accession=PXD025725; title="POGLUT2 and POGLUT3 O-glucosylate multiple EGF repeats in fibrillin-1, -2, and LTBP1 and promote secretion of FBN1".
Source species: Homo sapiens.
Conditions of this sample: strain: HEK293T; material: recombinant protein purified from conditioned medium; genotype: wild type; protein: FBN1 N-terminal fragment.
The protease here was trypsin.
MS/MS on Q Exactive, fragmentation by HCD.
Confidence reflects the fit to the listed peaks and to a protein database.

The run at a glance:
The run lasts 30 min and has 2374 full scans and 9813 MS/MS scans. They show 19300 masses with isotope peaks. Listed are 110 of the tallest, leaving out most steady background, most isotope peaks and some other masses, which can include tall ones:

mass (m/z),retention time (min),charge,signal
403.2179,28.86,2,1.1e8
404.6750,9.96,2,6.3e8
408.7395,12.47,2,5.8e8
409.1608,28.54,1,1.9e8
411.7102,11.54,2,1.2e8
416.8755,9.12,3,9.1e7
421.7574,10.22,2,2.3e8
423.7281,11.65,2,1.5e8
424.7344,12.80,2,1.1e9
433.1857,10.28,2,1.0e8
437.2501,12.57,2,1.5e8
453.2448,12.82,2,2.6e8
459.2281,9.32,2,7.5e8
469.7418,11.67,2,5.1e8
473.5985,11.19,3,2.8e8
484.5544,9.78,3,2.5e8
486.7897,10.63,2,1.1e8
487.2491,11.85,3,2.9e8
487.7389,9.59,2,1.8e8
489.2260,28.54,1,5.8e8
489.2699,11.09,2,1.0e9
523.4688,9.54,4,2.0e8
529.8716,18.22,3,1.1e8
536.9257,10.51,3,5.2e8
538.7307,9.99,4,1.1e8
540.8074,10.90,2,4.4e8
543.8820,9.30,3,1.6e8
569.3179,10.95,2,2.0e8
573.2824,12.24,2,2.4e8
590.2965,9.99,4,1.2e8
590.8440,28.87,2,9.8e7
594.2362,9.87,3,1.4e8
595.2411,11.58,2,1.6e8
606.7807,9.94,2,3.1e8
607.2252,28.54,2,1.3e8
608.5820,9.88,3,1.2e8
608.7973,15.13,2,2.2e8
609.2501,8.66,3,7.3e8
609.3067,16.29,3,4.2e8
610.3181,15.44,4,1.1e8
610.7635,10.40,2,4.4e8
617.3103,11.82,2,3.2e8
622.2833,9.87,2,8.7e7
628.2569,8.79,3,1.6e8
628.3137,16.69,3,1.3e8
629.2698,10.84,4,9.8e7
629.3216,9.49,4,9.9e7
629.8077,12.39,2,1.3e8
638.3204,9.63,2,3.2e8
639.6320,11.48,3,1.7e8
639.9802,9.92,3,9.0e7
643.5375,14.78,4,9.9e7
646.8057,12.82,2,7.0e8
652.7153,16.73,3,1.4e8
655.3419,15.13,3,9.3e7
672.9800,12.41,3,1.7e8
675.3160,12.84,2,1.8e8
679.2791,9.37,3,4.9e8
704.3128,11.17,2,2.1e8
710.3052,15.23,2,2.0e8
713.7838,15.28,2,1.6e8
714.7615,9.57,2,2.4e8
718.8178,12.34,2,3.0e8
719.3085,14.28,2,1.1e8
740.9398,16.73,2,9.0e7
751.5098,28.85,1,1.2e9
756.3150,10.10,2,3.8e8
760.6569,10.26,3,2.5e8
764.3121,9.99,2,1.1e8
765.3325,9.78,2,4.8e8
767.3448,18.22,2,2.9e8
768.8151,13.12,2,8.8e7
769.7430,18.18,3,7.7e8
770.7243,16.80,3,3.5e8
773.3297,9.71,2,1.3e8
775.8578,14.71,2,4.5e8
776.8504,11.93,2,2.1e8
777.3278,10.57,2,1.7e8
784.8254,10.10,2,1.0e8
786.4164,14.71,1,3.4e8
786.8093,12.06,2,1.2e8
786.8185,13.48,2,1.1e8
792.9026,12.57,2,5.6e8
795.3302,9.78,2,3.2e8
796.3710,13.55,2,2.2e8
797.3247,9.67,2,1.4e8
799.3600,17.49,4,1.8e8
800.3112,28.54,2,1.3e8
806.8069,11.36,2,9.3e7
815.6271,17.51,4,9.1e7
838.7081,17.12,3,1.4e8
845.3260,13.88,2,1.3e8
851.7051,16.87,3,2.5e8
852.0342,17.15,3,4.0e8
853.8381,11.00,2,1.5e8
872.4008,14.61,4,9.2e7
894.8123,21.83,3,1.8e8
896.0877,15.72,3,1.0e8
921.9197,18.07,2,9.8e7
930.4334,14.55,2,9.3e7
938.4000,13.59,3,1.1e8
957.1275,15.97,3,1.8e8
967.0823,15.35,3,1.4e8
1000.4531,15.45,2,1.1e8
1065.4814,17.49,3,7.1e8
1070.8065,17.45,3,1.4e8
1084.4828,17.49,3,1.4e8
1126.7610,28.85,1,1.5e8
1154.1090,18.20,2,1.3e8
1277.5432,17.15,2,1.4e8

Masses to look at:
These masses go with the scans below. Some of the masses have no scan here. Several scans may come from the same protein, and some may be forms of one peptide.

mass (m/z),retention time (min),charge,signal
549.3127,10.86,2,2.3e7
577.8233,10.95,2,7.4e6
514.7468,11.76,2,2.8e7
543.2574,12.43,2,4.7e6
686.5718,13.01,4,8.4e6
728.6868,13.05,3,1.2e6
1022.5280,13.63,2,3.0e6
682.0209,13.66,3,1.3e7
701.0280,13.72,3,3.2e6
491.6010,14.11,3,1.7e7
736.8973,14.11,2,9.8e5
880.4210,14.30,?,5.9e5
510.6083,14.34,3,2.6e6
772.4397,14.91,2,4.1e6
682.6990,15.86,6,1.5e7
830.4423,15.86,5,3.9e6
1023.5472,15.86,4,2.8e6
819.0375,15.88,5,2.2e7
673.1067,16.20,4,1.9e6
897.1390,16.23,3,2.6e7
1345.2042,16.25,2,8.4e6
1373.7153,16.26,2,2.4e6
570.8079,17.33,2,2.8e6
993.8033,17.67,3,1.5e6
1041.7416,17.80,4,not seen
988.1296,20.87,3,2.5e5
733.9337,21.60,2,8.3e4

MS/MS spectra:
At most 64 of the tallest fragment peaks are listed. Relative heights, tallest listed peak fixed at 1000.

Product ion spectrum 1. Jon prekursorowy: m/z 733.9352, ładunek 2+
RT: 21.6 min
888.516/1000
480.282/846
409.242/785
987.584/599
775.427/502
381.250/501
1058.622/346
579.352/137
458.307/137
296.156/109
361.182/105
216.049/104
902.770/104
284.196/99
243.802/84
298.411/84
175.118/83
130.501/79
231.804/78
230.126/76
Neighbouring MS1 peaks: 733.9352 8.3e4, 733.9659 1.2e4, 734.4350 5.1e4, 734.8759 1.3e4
Putative IDs:
  [Gln->pyro-Glu]-QIALAVLSTELAVR [99%]
Peak assignments:
888.516	y8
480.282	b5
409.242	b4
987.584	y9
775.427	y7
381.250	a4
1058.622	y10
579.352	b6
458.307	y4
296.156	b3
284.196	internal LAV
175.118	y1

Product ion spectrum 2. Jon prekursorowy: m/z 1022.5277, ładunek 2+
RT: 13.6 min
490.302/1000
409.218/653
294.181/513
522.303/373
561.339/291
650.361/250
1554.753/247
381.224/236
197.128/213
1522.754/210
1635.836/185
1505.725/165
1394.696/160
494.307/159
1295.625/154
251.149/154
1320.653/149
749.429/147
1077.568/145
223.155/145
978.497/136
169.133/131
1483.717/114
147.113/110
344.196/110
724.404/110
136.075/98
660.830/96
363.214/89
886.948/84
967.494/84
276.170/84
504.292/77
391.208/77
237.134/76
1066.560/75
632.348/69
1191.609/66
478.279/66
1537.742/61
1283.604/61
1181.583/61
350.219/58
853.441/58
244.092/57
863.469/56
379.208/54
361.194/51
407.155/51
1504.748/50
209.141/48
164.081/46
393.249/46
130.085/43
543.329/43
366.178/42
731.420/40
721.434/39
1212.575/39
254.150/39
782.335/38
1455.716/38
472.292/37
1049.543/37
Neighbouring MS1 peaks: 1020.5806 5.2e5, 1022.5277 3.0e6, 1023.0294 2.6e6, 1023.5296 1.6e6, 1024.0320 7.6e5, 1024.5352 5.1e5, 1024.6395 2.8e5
Putative IDs:
  ATVHIQVNDVNEYAPVFK [99%]
Peak assignments:
490.302	y4
409.218	b4
294.181	y2
522.303	b5
561.339	y5
650.361	b6
1554.753	b14
381.224	a4
197.128	internal PV
1522.754	y13
1635.836	y14
1505.725	y13-NH3
1394.696	y12
494.307	a5
1295.625	y11
251.149	internal HI
1320.653	b12
749.429	b7
1077.568	b10
223.155	internal HI-CO
978.497	b9
169.133	internal PV-CO
1483.717	b13
147.113	y1
344.196	internal PVF
724.404	y6
136.075	immonium Y
660.830	b12++
886.948	y15++
967.494	y8
276.170	y2-H2O
504.292	b5-H2O
391.208	b4-H2O
237.134	internal VH
1066.560	y9
632.348	b6-H2O
1191.609	b11
478.279	internal VHIQ
1181.583	y10
350.219	internal VHI
853.441	y7
244.092	internal NE
863.469	b8
379.208	internal HIQ
407.155	internal NEY
1504.748	y13-H2O
209.141	internal VH-CO
393.249	y3
130.085	y1-NH3
731.420	b7-H2O
721.434	a7
254.150	b3-H2O
1455.716	a13
472.292	y4-H2O

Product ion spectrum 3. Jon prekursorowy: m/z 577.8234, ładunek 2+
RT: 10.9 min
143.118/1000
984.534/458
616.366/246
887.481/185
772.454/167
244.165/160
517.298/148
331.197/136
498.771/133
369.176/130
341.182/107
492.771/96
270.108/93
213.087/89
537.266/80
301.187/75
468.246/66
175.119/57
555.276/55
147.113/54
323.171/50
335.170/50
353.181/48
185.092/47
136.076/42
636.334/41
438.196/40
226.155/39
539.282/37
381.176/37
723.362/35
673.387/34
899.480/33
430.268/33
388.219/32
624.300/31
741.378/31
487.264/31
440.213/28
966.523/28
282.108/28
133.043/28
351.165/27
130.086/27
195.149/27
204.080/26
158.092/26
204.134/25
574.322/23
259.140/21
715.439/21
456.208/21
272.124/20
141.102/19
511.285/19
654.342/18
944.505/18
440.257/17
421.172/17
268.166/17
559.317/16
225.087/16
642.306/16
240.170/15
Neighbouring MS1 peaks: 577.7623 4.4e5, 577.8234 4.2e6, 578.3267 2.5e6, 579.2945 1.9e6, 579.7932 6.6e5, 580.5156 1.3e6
Putative IDs:
  [Carbamidomethyl]-IPDGVVSVSPK [90%]
Peak assignments:
143.118	a1
984.534	y10
616.366	y6
887.481	y9
772.454	y8
244.165	y2
517.298	y5
331.197	y3
369.176	internal PDGV
492.771	y10++
270.108	internal PDG
213.087	internal PD
468.246	internal PDGVV
555.276	internal PDGVVS
147.113	y1
185.092	internal SP
226.155	y2-H2O
539.282	b5
430.268	y4
440.213	b4
966.523	y10-H2O
130.086	y1-NH3
715.439	y7
272.124	internal DGV
511.285	a5
268.166	b2
240.170	a2

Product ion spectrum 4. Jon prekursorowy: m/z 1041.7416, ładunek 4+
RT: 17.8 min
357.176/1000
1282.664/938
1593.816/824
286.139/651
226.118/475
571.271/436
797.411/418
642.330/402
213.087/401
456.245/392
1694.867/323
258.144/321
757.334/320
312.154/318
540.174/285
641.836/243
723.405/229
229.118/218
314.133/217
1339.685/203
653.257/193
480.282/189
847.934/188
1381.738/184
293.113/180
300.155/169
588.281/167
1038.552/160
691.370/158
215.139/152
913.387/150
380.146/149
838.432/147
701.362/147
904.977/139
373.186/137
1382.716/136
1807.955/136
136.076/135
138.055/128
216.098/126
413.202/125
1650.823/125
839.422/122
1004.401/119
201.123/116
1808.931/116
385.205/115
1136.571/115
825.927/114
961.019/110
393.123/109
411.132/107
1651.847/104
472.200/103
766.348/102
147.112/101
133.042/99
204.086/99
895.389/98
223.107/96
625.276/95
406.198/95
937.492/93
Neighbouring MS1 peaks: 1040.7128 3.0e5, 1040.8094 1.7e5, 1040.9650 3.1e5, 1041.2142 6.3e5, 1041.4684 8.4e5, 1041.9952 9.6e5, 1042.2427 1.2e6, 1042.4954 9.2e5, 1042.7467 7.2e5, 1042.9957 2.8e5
Putative IDs:
  [Carbamidomethyl]-VEAVDADC[Carbamidomethyl]SPQFSQIC[Carbamidomethyl]SYEIITPDVPFTVDKDGYIK [75%]
  something unlisted [25%]
Peak assignments:
357.176	b3
1282.664	y11
1593.816	y14
286.139	b2
226.118	internal PQ
571.271	b5
797.411	y14++
213.087	internal PD
456.245	b4
1694.867	y15
258.144	a2
757.334	b7
312.154	internal PDV
540.174	internal C[Carbamidomethyl]SYE
641.836	y11++
723.405	y6
314.133	internal TPD
480.282	y4
847.934	y15++
1381.738	y12
293.113	internal YE
300.155	internal EAV
588.281	internal PQFSQ
1038.552	y9
691.370	y12++
215.139	internal IT
380.146	internal SYE
838.432	y7
701.362	internal PQFSQI
373.186	internal PQF
1807.955	y16
136.076	immonium Y
216.098	internal SQ
413.202	internal TPDV
839.422	y15-NH3++
1004.401	b9
201.123	internal TV
961.019	y17++
393.123	internal C[Carbamidomethyl]SY-H2O
411.132	internal C[Carbamidomethyl]SY
147.112	y1
133.042	immonium C(cam)
406.198	internal YEI
937.492	y8

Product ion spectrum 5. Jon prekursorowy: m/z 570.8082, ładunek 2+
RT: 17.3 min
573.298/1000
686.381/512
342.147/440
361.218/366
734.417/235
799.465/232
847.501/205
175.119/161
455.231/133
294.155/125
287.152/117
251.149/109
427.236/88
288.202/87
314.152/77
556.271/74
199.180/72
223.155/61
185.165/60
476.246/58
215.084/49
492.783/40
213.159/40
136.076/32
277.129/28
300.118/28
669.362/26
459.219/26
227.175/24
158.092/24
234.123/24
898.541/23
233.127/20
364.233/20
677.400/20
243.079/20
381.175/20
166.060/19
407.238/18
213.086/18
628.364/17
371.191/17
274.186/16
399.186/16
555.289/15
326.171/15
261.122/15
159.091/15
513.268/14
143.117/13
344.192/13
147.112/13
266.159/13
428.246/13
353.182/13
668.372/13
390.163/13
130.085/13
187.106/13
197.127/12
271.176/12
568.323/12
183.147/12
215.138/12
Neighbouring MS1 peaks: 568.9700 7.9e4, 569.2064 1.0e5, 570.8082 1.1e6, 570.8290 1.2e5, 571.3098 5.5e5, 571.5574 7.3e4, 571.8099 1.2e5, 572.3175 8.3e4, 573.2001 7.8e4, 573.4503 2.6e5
Putative IDs:
  C[Pyro-carbamidomethyl]VVILPDSVR [75%]
  something unlisted [25%]
Peak assignments:
573.298	y5
686.381	y6
342.147	b3
361.218	y3
799.465	y7
175.119	y1
455.231	b4
287.152	y5++
427.236	a4
314.152	a3
556.271	y5-NH3
199.180	internal IL-CO
185.165	internal VI-CO
476.246	y4
215.084	a2
213.159	internal VI
300.118	internal PDS
459.219	y4-NH3
227.175	internal IL
158.092	y1-NH3
898.541	y8
243.079	b2
213.086	internal PD
274.186	y2
399.186	internal PDSV
555.289	y5-H2O
326.171	internal LPD
344.192	y3-NH3
668.372	y6-H2O
187.106	internal SV

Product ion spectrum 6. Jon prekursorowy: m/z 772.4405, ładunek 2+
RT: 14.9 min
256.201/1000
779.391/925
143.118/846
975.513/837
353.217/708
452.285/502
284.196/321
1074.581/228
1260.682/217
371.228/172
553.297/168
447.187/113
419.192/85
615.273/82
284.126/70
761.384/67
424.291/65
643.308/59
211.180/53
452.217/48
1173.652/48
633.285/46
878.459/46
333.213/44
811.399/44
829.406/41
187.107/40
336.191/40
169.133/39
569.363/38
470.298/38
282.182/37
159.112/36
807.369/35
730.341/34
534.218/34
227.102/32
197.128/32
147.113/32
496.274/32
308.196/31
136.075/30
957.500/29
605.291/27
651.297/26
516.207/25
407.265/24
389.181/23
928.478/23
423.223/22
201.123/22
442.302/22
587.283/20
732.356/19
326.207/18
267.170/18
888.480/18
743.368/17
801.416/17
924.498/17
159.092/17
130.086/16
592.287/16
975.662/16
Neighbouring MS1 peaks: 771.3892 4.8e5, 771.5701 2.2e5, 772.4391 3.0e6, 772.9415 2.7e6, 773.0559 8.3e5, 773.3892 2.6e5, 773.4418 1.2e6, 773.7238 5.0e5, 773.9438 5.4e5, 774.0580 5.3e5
Putative IDs:
  [Carbamidomethyl]-LLSVVPVPEGYSVK [70%]
  something unlisted [30%]
Peak assignments:
256.201	a2
779.391	y7
143.118	a1
975.513	y9
353.217	b3-H2O
452.285	b4-H2O
284.196	b2
1074.581	y10
1260.682	y12
371.228	b3
553.297	y5
447.187	internal PEGY
284.126	internal PEG
761.384	y7-H2O
643.308	internal PVPEGY
1173.652	y11
633.285	internal PEGYSV
878.459	y8
333.213	y3
187.107	internal SV
169.133	internal VP-CO
569.363	b5
470.298	b4
159.112	internal SV-CO
534.218	internal PEGYS
227.102	internal PE
197.128	internal VP
147.113	y1
496.274	y4
136.075	immonium Y
957.500	y9-H2O
423.223	internal PVPE
201.123	internal LS
442.302	a4
130.086	y1-NH3

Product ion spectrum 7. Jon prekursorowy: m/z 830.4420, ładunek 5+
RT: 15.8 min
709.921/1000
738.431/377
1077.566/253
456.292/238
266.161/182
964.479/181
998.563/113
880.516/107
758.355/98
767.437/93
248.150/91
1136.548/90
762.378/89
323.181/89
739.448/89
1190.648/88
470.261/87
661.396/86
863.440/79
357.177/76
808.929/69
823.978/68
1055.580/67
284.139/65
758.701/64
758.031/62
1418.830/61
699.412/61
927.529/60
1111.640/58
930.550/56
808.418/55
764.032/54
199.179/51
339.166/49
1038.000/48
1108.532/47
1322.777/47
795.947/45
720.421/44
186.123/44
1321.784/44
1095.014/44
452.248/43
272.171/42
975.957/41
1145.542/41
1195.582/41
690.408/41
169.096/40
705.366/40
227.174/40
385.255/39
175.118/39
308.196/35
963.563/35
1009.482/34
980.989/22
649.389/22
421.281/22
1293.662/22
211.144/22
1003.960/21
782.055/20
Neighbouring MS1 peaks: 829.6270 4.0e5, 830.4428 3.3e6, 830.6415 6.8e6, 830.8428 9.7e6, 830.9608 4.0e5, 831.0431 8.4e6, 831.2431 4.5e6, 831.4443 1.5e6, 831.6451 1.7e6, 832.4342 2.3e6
Putative IDs: unidentified

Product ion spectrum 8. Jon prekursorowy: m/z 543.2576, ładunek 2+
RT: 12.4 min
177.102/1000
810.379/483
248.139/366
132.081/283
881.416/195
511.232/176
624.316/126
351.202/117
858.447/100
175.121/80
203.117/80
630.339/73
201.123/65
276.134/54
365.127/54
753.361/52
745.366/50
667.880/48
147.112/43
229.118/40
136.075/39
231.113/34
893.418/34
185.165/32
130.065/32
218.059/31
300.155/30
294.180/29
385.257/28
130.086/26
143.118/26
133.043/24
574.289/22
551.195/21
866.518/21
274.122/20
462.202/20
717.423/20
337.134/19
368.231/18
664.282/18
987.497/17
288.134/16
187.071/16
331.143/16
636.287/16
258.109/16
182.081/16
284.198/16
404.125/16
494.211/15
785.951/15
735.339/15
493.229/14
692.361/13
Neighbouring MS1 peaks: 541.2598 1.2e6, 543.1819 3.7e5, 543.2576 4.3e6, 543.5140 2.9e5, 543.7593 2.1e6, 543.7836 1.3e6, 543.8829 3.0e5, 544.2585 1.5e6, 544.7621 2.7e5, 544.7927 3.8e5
Putative IDs:
  [Carbamidomethyl]-FAGEIC[Carbamidomethyl]GFK [90%]
Peak assignments:
177.102	a1
810.379	y7
248.139	a2
881.416	y8
511.232	y4
624.316	y5
351.202	y3
276.134	b2
365.127	internal C[Carbamidomethyl]GF
753.361	y6
147.112	y1
218.059	internal C[Carbamidomethyl]G
300.155	internal GEI
294.180	y2
130.086	y1-NH3
133.043	immonium C(cam)
274.122	internal IC[Carbamidomethyl]
462.202	b4
187.071	internal GE
331.143	internal IC[Carbamidomethyl]G
258.109	internal AGE
494.211	y4-NH3

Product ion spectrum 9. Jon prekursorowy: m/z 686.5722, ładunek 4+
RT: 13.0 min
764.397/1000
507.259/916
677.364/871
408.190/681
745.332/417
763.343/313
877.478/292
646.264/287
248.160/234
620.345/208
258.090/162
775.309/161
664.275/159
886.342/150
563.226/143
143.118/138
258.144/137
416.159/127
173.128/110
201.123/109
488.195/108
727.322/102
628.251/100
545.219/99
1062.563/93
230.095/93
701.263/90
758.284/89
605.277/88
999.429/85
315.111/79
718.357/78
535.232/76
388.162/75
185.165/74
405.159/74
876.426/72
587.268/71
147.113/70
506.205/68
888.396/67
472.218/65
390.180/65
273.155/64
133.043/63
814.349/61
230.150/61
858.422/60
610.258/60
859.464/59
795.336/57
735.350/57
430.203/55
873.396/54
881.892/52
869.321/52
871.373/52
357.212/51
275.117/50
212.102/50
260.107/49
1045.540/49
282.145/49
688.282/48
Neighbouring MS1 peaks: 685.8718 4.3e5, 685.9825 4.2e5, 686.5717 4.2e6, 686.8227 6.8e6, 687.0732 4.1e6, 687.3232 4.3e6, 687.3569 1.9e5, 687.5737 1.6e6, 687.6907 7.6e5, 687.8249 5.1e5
Putative IDs:
  TGPC[Carbamidomethyl]FTQVNNQMC[Carbamidomethyl]QGQLTGIVC[Carbamidomethyl]TK as its M+1 isotope [80%]
  something unlisted [20%]
Peak assignments:
507.259	y4
677.364	y6
408.190	y3
646.264	b6-H2O
248.160	y2
620.345	y5
258.090	internal PC[Carbamidomethyl]
775.309	b7-NH3
664.275	b6
563.226	b5
416.159	b4
545.219	b5-H2O
230.095	internal PC[Carbamidomethyl]-CO
315.111	internal GPC[Carbamidomethyl]
535.232	a5
388.162	a4
405.159	internal PC[Carbamidomethyl]F
147.113	y1
506.205	internal PC[Carbamidomethyl]FT
390.180	y3-H2O
133.043	immonium C(cam)
230.150	y2-H2O
873.396	b8-H2O
260.107	internal QM

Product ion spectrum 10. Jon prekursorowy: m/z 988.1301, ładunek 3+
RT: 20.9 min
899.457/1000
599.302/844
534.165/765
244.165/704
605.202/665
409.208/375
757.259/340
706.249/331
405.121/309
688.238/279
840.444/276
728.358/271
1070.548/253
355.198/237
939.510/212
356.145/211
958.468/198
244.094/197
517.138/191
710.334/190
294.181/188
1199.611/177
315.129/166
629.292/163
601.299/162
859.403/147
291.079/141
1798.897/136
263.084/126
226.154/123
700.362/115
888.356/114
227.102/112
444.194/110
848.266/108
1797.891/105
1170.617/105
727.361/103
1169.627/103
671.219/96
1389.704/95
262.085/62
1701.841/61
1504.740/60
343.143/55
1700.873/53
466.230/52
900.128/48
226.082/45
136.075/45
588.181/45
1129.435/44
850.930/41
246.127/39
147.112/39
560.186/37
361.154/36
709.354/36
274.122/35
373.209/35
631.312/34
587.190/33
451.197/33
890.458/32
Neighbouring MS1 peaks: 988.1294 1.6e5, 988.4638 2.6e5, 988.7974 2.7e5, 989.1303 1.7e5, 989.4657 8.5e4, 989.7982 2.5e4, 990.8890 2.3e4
Putative IDs:
  C[Pyro-carbamidomethyl]FNEATC[Carbamidomethyl]ISVPPVDGYVMVLQPEEPK [75%]
  something unlisted [25%]
Peak assignments:
899.457	y16++
599.302	y5
534.165	b4
244.165	y2
605.202	b5
409.208	internal PPVD
706.249	b6
405.121	b3
688.238	b6-H2O
840.444	y7
1070.548	y9
355.198	y3-H2O
939.510	y8
356.145	internal PEE
244.094	internal NE
517.138	b4-NH3
710.334	y6-NH3
294.181	internal VPP
315.129	internal NEA
629.292	internal PPVDGY
291.079	b2
1798.897	y16 isotope
263.084	a2
226.154	y2-H2O
227.102	internal PE
848.266	b7-H2O
1797.891	y16
727.361	y6
1169.627	y10
1389.704	y12
262.085	internal TC[Carbamidomethyl]
1504.740	y13
343.143	internal C[Carbamidomethyl]IS-H2O
466.230	internal PPVDG
226.082	internal NE-H2O
136.075	immonium Y
850.930	y15++
246.127	internal C[Carbamidomethyl]I-CO
147.112	y1
361.154	internal C[Carbamidomethyl]IS
709.354	y6-H2O
274.122	internal C[Carbamidomethyl]I
373.209	y3
631.312	internal PVDGYV
587.190	b5-H2O
451.197	internal GYVM
890.458	y16-H2O++

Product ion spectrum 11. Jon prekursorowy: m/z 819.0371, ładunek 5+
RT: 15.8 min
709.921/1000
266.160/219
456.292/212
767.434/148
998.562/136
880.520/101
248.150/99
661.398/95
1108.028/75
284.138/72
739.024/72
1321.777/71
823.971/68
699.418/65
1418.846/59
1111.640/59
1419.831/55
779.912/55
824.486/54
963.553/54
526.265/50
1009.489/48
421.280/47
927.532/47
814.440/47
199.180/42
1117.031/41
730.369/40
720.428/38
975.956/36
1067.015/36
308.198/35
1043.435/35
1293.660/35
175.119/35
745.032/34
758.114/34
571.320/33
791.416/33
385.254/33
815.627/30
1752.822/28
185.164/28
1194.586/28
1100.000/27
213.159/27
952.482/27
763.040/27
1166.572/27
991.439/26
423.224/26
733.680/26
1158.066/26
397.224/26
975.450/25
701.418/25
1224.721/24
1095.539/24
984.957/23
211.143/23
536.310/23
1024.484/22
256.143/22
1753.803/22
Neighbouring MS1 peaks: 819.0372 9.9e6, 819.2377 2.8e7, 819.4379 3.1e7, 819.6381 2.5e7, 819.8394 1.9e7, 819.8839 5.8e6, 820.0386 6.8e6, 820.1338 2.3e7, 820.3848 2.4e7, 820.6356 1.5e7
Putative IDs:
  HKPWLEPTYHGIVTENDNTVLLDPPLIALDKDAPLR [99%]
Peak assignments:
709.921	y13++
266.160	b2
456.292	y4
767.434	y14++
998.562	y9
880.520	y16++
248.150	b2-H2O
661.398	y12++
1108.028	b19-H2O++
284.138	internal PW
1321.777	y12
823.971	y15++
699.418	y6
1418.846	y13
1111.640	y10
779.912	b13++
526.265	internal PWLE
1009.489	b17++
421.280	internal PPLI
927.532	y8
814.440	y7
1117.031	b19++
730.369	b12++
308.198	internal PPL
175.119	y1
745.032	b19+++
571.320	y5
791.416	b6
385.254	y3
815.627	p-NH3^5
185.164	internal IV-CO
213.159	internal IV
1166.572	b20++
423.224	internal LDPP
1158.066	b20-NH3++
397.224	internal PWL
701.418	y13-NH3++
1224.721	y11
211.143	internal PL
256.143	internal PW-CO

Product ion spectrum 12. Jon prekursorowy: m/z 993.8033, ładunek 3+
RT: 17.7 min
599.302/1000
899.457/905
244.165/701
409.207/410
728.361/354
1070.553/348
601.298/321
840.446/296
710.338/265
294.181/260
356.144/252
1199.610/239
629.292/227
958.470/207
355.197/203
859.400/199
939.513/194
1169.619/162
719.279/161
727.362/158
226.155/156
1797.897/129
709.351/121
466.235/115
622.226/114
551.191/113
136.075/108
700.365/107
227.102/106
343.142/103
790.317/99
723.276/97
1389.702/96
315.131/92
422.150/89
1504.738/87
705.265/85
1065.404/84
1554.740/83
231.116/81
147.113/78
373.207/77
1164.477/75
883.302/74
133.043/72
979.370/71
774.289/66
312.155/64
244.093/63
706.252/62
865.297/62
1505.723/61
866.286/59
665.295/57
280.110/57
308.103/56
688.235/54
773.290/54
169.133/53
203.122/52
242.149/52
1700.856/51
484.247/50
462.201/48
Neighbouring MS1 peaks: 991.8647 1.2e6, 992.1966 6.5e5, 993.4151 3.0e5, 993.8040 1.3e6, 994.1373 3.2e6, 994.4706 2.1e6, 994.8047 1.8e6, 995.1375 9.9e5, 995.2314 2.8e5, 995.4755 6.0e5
Putative IDs:
  C[Carbamidomethyl]FNEATC[Carbamidomethyl]ISVPPVDGYVMVLQPEEPK [99%]
Peak assignments:
599.302	y5
899.457	y16++
244.165	y2
409.207	internal PPVD
1070.553	y9
840.446	y7
710.338	y6-NH3
294.181	internal VPP
356.144	internal PEE
629.292	internal PPVDGY
355.197	y3-H2O
939.513	y8
1169.619	y10
727.362	y6
226.155	y2-H2O
1797.897	y16
709.351	y6-H2O
622.226	b5
551.191	b4
136.075	immonium Y
227.102	internal PE
723.276	b6
1389.702	y12
315.131	internal NEA
422.150	b3
1504.738	y13
705.265	b6-H2O
1065.404	b9-H2O
231.116	internal VM
147.113	y1
373.207	y3
1164.477	b10-H2O
883.302	b7
133.043	a1
979.370	b8-NH3
312.155	internal PVD
244.093	internal NE
706.252	b6-NH3
865.297	b7-H2O
866.286	b7-NH3
280.110	a2
308.103	b2
203.122	internal VM-CO
242.149	internal LQ
1700.856	y15
462.201	internal FNEA

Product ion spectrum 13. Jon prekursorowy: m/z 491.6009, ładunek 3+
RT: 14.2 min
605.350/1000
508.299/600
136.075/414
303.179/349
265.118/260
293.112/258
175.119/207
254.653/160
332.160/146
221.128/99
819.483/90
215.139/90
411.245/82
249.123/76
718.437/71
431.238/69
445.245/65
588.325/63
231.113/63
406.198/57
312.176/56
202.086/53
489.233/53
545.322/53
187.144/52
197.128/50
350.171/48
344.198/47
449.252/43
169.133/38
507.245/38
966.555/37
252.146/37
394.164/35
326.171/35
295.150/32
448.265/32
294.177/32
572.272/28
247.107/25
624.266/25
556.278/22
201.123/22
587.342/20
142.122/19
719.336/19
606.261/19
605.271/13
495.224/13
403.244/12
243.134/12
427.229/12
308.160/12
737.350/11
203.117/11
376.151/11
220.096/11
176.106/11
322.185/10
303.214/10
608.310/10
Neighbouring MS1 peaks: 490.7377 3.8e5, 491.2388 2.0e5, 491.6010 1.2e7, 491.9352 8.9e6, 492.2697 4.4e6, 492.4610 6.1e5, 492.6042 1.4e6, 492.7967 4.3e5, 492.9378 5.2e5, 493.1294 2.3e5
Putative IDs:
  YEITFTLPPVHR [99%]
Peak assignments:
605.350	y5
508.299	y4
136.075	immonium Y
303.179	y5++
265.118	a2
293.112	b2
175.119	y1
254.653	y4++
332.160	internal TFT-H2O
221.128	internal TF-CO
819.483	y7
215.139	internal IT
411.245	y3
249.123	internal TF
718.437	y6
431.238	internal PPVH
588.325	y5-NH3
231.113	internal TF-H2O
406.198	b3
312.176	y2
489.233	b4-H2O
187.144	internal IT-CO
197.128	internal PV
350.171	internal TFT
169.133	internal PV-CO
507.245	b4
966.555	y8
295.150	y2-NH3
243.134	internal EI
737.350	b6-H2O

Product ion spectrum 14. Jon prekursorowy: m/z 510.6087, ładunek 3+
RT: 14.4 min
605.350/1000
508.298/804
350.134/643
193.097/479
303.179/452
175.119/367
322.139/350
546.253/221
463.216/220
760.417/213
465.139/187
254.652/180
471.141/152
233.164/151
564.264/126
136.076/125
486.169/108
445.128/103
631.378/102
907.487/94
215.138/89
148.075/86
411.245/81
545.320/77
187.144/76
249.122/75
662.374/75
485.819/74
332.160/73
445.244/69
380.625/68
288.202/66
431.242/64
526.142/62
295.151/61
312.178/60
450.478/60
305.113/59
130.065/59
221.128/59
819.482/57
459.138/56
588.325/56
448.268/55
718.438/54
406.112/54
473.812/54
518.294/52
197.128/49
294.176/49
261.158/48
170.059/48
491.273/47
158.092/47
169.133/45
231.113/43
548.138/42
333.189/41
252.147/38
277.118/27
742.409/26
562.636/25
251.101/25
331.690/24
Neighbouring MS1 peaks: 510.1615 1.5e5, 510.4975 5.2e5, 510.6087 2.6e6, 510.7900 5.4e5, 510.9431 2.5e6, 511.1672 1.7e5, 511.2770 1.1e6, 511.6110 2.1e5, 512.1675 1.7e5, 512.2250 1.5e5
Compared with scan 13, this peptide measures about 57.02 Da heavier. The peaks in common include that scan's y2, y3, y4, y4++, y5, y5++, y6 and y7. Moved by the same mass: scan 13's b2 to 350.134, b3 to 463.216, b4 to 564.264.
Putative IDs:
  [Carbamidomethyl]-YEITFTLPPVHR [75%]
  something unlisted [25%]
Peak assignments:
605.350	y5
508.298	y4
350.134	b2
193.097	a1
303.179	y5++
175.119	y1
322.139	a2
546.253	b4-H2O
463.216	b3
254.652	y4++
564.264	b4
136.076	immonium Y
215.138	internal IT
411.245	y3
187.144	internal IT-CO
249.122	internal TF
431.242	internal PPVH
295.151	y2-NH3
312.178	y2
221.128	internal TF-CO
819.482	y7
588.325	y5-NH3
718.438	y6
197.128	internal PV
491.273	y4-NH3
158.092	y1-NH3
169.133	internal PV-CO
231.113	internal TF-H2O

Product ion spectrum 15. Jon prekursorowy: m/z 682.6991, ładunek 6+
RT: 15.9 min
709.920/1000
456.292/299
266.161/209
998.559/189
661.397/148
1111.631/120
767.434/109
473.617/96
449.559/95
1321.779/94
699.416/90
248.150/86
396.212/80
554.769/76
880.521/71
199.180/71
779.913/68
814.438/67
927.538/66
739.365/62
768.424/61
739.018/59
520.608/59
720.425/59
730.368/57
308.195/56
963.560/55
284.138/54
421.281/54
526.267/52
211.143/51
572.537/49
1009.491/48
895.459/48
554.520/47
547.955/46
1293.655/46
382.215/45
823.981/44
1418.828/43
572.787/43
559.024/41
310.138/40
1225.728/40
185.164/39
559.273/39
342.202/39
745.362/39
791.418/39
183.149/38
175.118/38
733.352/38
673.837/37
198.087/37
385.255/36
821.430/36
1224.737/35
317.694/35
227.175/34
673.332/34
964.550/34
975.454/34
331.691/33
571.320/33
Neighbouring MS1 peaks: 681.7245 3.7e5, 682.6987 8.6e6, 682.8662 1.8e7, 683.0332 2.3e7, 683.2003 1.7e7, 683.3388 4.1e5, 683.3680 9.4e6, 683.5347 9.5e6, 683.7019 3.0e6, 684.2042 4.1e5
The same neutral mass as scan 11, at another charge and at about the same time. The peaks in common include scan 11's y11, y12, y12++, y13, y13++, y14++, y15++ and y16++.
Putative IDs:
  HKPWLEPTYHGIVTENDNTVLLDPPLIALDKDAPLR [99%]
Peak assignments:
709.920	y13++
456.292	y4
266.161	b2
998.559	y9
661.397	y12++
1111.631	y10
767.434	y14++
473.617	y13+++
449.559	b11+++
1321.779	y12
699.416	y6
248.150	b2-H2O
396.212	b6++
880.521	y16++
199.180	internal LL-CO
779.913	b13++
814.438	y7
927.538	y8
768.424	y21+++
730.368	b12++
308.195	internal PPL
284.138	internal PW
421.281	internal PPLI
526.267	internal PWLE
211.143	internal PL
1009.491	b17++
823.981	y15++
1418.828	y13
310.138	internal DPP
342.202	internal LLD
791.418	b6
183.149	internal PL-CO
175.118	y1
673.837	b11++
385.255	y3
821.430	b14-H2O++
1224.737	y11
227.175	internal LL
673.332	b17+++
331.691	b5++
571.320	y5

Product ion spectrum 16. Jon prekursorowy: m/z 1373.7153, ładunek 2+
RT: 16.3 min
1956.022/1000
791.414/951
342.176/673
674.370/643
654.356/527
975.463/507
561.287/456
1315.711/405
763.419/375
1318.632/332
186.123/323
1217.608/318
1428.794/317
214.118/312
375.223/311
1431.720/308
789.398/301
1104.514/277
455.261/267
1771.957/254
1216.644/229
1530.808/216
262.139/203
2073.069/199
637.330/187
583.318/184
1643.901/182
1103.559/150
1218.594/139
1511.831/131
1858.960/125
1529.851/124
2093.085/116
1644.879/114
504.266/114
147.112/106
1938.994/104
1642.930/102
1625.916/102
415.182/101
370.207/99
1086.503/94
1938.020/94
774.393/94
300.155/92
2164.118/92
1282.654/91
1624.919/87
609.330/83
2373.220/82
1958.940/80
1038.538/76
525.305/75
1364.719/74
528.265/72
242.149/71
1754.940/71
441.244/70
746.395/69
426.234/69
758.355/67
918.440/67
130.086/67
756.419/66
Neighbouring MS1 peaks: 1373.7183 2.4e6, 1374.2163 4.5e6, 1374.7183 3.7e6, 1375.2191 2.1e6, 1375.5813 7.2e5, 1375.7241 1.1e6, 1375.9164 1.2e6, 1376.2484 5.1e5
Putative IDs:
  [Carbamidomethyl]-GVQIQAHPSQLVLTLEGEDLGELDK [60%]
  something unlisted [40%]
Peak assignments:
1956.022	y18
791.414	b7
342.176	b3
674.370	y6
654.356	b6
975.463	y9
561.287	y5
1315.711	b12
763.419	a7
1318.632	y12
186.123	a2
1428.794	b13
214.118	b2
375.223	y3
1431.720	y13
789.398	y7
1104.514	y10
455.261	b4
1771.957	b16
1216.644	b11
262.139	y2
2073.069	b19
637.330	b6-NH3
583.318	b5
1103.559	b10
1511.831	b14-H2O
1858.960	y17
1529.851	b14
2093.085	y19
504.266	y4
147.112	y1
1938.994	y18-NH3
1642.930	b15
1625.916	b15-H2O isotope
415.182	internal GEDL
370.207	internal QIQ
1086.503	y10-H2O
1938.020	y18-H2O
774.393	b7-NH3
300.155	internal LEG
2164.118	y20
1624.919	b15-H2O
525.305	internal PSQLV
1364.719	p-H2O++
242.149	internal QI
1754.940	b16-NH3
441.244	internal QIQA
426.234	internal PSQL
918.440	y8
130.086	y1-NH3
756.419	b14-H2O++

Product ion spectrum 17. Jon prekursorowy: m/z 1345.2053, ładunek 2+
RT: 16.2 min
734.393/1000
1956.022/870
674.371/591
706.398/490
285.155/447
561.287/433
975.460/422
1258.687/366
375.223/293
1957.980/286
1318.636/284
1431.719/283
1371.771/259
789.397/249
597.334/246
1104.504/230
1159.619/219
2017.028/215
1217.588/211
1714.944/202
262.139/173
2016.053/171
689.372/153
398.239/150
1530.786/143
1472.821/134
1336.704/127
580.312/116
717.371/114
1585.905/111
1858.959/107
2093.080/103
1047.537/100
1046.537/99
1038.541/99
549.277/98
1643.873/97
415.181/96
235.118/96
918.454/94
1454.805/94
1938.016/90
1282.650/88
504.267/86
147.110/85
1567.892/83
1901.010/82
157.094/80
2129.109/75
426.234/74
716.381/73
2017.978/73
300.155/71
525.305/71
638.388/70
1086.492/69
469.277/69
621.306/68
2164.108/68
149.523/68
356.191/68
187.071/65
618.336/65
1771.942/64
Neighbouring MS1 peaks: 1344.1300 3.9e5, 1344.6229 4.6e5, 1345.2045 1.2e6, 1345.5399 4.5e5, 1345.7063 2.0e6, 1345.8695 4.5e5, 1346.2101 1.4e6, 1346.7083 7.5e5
Putative IDs:
  GVQIQAHPSQLVLTLEGEDLGELDK [99%]
Peak assignments:
734.393	b7
1956.022	y18
674.371	y6
706.398	a7
285.155	b3
561.287	y5
975.460	y9
1258.687	b12
375.223	y3
1318.636	y12
1431.719	y13
1371.771	b13
789.397	y7
597.334	b6
1104.504	y10
1159.619	b11
1217.588	y11
1714.944	b16
262.139	y2
2016.053	b19
398.239	b4
1530.786	y14
1472.821	b14
580.312	b6-NH3
717.371	b7-NH3
1585.905	b15
1858.959	y17
2093.080	y19
1047.537	b10 isotope
1046.537	b10
1643.873	y15
415.181	internal GEDL
235.118	internal HP
1454.805	b14-H2O
1938.016	y18-H2O
504.267	y4
147.110	y1
1567.892	b15-H2O
1901.010	b18
157.094	b2
2129.109	b20
426.234	internal PSQL
716.381	b7-H2O
300.155	internal LEG
525.305	internal PSQLV
638.388	internal PSQLVL
1086.492	y10-H2O
469.277	internal VQIQ
2164.108	y20
187.071	internal EG

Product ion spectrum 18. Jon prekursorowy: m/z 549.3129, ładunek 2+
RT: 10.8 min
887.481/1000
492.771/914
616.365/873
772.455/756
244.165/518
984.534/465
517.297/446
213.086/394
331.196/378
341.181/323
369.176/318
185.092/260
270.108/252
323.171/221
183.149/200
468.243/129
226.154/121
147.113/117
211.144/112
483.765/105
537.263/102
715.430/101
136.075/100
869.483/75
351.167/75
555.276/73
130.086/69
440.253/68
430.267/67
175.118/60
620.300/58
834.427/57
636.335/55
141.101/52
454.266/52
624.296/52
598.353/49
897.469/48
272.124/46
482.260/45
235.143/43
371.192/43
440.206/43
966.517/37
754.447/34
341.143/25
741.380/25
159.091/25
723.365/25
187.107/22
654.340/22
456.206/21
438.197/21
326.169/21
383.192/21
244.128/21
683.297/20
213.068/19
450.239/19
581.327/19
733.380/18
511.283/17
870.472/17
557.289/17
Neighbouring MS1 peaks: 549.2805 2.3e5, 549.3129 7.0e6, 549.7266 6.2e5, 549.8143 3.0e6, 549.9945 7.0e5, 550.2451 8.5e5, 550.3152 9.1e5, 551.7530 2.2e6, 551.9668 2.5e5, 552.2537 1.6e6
Relative to scan 3, the neutral mass is about 57.02 Da lighter. Recurring here: that scan's y4, y5, y6, y7, y8, y9, y10 and y10++. Shifted by that mass: that scan's b2 to 211.144, b4 to 383.192, b5 to 482.260.
Putative IDs:
  IPDGVVSVSPK [99%]
Peak assignments:
887.481	y9
492.771	y10++
616.365	y6
772.455	y8
244.165	y2
984.534	y10
517.297	y5
213.086	internal PD
331.196	y3
369.176	internal PDGV
185.092	internal SP
270.108	internal PDG
183.149	a2
468.243	internal PDGVV
226.154	y2-H2O
147.113	y1
211.144	b2
483.765	y10-H2O++
715.430	y7
555.276	internal PDGVVS
130.086	y1-NH3
430.267	y4
454.266	a5
598.353	y6-H2O
272.124	internal DGV
482.260	b5
371.192	internal DGVV
966.517	y10-H2O
754.447	y8-H2O
187.107	internal VS
326.169	b3
383.192	b4
581.327	b6

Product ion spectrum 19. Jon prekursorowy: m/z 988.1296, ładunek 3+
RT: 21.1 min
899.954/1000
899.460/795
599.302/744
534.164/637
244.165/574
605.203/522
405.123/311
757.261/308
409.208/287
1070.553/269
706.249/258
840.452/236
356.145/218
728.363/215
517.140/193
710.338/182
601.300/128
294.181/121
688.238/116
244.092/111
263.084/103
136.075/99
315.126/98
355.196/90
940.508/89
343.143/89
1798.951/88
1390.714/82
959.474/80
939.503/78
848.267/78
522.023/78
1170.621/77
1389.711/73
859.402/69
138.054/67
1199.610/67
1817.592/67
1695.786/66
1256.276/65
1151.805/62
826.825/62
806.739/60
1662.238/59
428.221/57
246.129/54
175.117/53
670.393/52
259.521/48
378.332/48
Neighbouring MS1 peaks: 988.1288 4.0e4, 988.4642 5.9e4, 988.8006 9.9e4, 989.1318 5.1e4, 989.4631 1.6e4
Putative IDs:
  C[Carbamidomethyl]FN[Ammonia-loss]EATC[Carbamidomethyl]ISVPPVDGYVMVLQPEEPK [40%]
  something unlisted [60%]
Peak assignments:
899.954	y16++ isotope
899.460	y16++
599.302	y5
534.164	b4
244.165	y2
605.203	b5
405.123	b3
409.208	internal PPVD
1070.553	y9
706.249	b6
840.452	y7
356.145	internal PEE
517.140	b4-NH3
710.338	y6-NH3
294.181	internal VPP
688.238	b6-H2O
136.075	immonium Y
355.196	y3-H2O
940.508	y8 isotope
1390.714	y12 isotope
939.503	y8
848.267	b7-H2O
1389.711	y12

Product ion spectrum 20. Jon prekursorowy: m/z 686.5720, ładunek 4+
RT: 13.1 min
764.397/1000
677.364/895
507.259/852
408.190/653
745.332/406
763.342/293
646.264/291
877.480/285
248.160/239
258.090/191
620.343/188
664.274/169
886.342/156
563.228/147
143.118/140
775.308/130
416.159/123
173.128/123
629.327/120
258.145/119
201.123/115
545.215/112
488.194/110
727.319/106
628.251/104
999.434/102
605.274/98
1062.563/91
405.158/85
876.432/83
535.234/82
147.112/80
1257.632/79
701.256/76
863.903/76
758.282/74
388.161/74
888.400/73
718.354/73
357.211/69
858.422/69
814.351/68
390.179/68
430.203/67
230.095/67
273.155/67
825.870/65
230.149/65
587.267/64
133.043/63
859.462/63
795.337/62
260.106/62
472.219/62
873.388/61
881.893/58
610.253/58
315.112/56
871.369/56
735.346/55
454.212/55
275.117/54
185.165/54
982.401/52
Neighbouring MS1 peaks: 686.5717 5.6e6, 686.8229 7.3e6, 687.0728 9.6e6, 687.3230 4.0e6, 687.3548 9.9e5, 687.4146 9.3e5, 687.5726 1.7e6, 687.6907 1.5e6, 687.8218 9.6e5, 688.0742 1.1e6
Putative IDs:
  TGPC[Carbamidomethyl]FTQVNNQMC[Carbamidomethyl]QGQLTGIVC[Carbamidomethyl]TK as its M+1 isotope [80%]
  something unlisted [20%]
Peak assignments:
677.364	y6
507.259	y4
408.190	y3
646.264	b6-H2O
248.160	y2
258.090	internal PC[Carbamidomethyl]
620.343	y5
664.274	b6
563.228	b5
775.308	b7-NH3
416.159	b4
545.215	b5-H2O
488.194	internal NNQM
405.158	internal PC[Carbamidomethyl]F
535.234	a5
147.112	y1
388.161	a4
390.179	y3-H2O
230.095	internal PC[Carbamidomethyl]-CO
230.149	y2-H2O
133.043	immonium C(cam)
260.106	internal QM
873.388	b8-H2O
315.112	internal GPC[Carbamidomethyl]

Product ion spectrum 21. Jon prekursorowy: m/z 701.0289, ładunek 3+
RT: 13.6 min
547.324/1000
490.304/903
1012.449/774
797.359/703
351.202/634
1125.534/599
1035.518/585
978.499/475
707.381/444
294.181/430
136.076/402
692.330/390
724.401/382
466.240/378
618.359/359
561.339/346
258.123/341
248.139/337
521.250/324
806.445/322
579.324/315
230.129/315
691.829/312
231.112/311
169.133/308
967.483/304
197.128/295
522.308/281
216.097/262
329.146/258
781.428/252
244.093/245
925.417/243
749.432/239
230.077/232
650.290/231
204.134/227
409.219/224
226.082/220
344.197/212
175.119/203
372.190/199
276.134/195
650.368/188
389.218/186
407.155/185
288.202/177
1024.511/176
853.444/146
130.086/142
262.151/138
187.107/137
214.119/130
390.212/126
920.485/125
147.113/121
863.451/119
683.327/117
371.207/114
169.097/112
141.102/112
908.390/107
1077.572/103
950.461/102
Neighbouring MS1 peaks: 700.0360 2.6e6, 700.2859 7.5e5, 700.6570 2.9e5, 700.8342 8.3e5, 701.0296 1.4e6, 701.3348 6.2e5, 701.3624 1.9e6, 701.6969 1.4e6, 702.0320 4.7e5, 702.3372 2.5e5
Putative IDs:
  [Carbamidomethyl]-ATVHIQVNDVNEYAPVFK [45%]
  ATVH[Carbamidomethyl]IQVNDVNEYAPVFK [30%]
  something unlisted [25%]
Localization is not certain.
Peak assignments under the best match:
490.304	y4
1035.518	b9
978.499	y17-NH3++
707.381	b6
294.181	y2
136.076	immonium Y
724.401	y6
466.240	b4
561.339	y5
806.445	b7
579.324	b5
967.483	y8
197.128	y3++
329.146	internal VND
344.197	internal PVF
407.155	internal NEY
853.444	y7
130.086	y1-NH3
920.485	b8
147.113	y1
950.461	y8-NH3

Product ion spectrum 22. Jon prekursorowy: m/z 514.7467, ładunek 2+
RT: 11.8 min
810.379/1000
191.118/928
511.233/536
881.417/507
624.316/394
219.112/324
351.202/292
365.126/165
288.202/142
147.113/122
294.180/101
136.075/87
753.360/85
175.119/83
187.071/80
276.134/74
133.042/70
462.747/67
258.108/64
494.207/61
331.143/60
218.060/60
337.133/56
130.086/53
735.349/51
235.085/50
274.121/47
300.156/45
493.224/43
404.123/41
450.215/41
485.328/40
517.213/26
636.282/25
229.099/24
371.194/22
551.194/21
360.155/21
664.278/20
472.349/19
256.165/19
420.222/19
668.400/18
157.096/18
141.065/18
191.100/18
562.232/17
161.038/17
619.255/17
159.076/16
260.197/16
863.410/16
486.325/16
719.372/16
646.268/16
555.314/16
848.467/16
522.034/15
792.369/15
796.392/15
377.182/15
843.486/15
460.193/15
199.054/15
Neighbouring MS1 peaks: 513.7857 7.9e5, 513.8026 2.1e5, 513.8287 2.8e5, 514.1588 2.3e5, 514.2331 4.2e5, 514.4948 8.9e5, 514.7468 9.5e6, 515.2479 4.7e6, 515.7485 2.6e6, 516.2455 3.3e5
Relative to scan 8, the neutral mass is about 57.02 Da lighter. Recurring here: scan 8's y1, y2, y3, y4, y5, y6, y7 and y8. Shifted by that mass: scan 8's b2 to 219.112.
Putative IDs:
  FAGEIC[Carbamidomethyl]GFK [99%]
Peak assignments:
810.379	y7
191.118	a2
511.233	y4
881.417	y8
624.316	y5
219.112	b2
351.202	y3
365.126	internal C[Carbamidomethyl]GF
147.113	y1
294.180	y2
753.360	y6
187.071	internal GE
276.134	b3
133.042	immonium C(cam)
258.108	internal AGE
494.207	y4-NH3
331.143	internal IC[Carbamidomethyl]G
218.060	internal C[Carbamidomethyl]G
130.086	y1-NH3
735.349	y6-H2O
274.121	internal IC[Carbamidomethyl]
300.156	internal GEI
493.224	y4-H2O
371.194	internal AGEI
159.076	internal GE-CO
863.410	y8-H2O
792.369	y7-H2O
377.182	y6++

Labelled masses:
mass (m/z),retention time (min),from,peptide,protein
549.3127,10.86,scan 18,IPDGVVSVSPK,CLSTN1
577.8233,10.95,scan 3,[Carbamidomethyl]-IPDGVVSVSPK,CLSTN1
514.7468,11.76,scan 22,FAGEIC[Carbamidomethyl]GFK,a variant or close relative of CLSTN1
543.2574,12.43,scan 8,[Carbamidomethyl]-FAGEIC[Carbamidomethyl]GFK,a variant or close relative of CLSTN1
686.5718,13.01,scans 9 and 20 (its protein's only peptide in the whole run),TGPC[Carbamidomethyl]FTQVNNQMC[Carbamidomethyl]QGQLTGIVC[Carbamidomethyl]TK as its M+1 isotope (uncertain),"FBN2, if the peptide is right (rests on one peptide)"
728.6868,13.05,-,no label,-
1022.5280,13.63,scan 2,ATVHIQVNDVNEYAPVFK,CLSTN1
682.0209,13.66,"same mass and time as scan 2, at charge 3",ATVHIQVNDVNEYAPVFK,CLSTN1
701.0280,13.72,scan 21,[Carbamidomethyl]-ATVHIQVNDVNEYAPVFK (only a guess),"CLSTN1, if the peptide is right"
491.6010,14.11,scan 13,YEITFTLPPVHR,ADISSP
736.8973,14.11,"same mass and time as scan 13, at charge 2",YEITFTLPPVHR,ADISSP
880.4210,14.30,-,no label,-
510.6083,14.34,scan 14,[Carbamidomethyl]-YEITFTLPPVHR (uncertain),"ADISSP, if the peptide is right"
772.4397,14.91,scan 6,[Carbamidomethyl]-LLSVVPVPEGYSVK (uncertain),"ADISSP, if the peptide is right"
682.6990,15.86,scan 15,HKPWLEPTYHGIVTENDNTVLLDPPLIALDKDAPLR,CLSTN1
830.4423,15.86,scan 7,no label,-
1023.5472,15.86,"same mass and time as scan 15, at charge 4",HKPWLEPTYHGIVTENDNTVLLDPPLIALDKDAPLR,CLSTN1
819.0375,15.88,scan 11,HKPWLEPTYHGIVTENDNTVLLDPPLIALDKDAPLR,CLSTN1
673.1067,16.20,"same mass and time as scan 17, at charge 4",GVQIQAHPSQLVLTLEGEDLGELDK,CLSTN1
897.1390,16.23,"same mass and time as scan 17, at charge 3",GVQIQAHPSQLVLTLEGEDLGELDK,CLSTN1
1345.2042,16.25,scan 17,GVQIQAHPSQLVLTLEGEDLGELDK,CLSTN1
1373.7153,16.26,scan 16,[Carbamidomethyl]-GVQIQAHPSQLVLTLEGEDLGELDK (uncertain),"CLSTN1, if the peptide is right"
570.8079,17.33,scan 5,C[Pyro-carbamidomethyl]VVILPDSVR (uncertain),"CBS, if the peptide is right"
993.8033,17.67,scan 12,C[Carbamidomethyl]FNEATC[Carbamidomethyl]ISVPPVDGYVMVLQPEEPK,CLSTN1
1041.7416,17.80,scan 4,[Carbamidomethyl]-VEAVDADC[Carbamidomethyl]SPQFSQIC[Carbamidomethyl]SYEIITPDVPFTVDKDGYIK (uncertain),"CLSTN1, if the peptide is right"
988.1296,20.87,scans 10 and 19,C[Pyro-carbamidomethyl]FNEATC[Carbamidomethyl]ISVPPVDGYVMVLQPEEPK (uncertain),"CLSTN1, if the peptide is right"
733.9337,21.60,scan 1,[Gln->pyro-Glu]-QIALAVLSTELAVR,CAD

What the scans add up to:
- Scans 2, 3, 8, 11, 12, 15, 17, 18 and 22: 6 peptides of Calsyntenin-1 (CLSTN1, O94985) or of its close relatives. Scans 4, 10, 16, 19 and 21 may belong here too.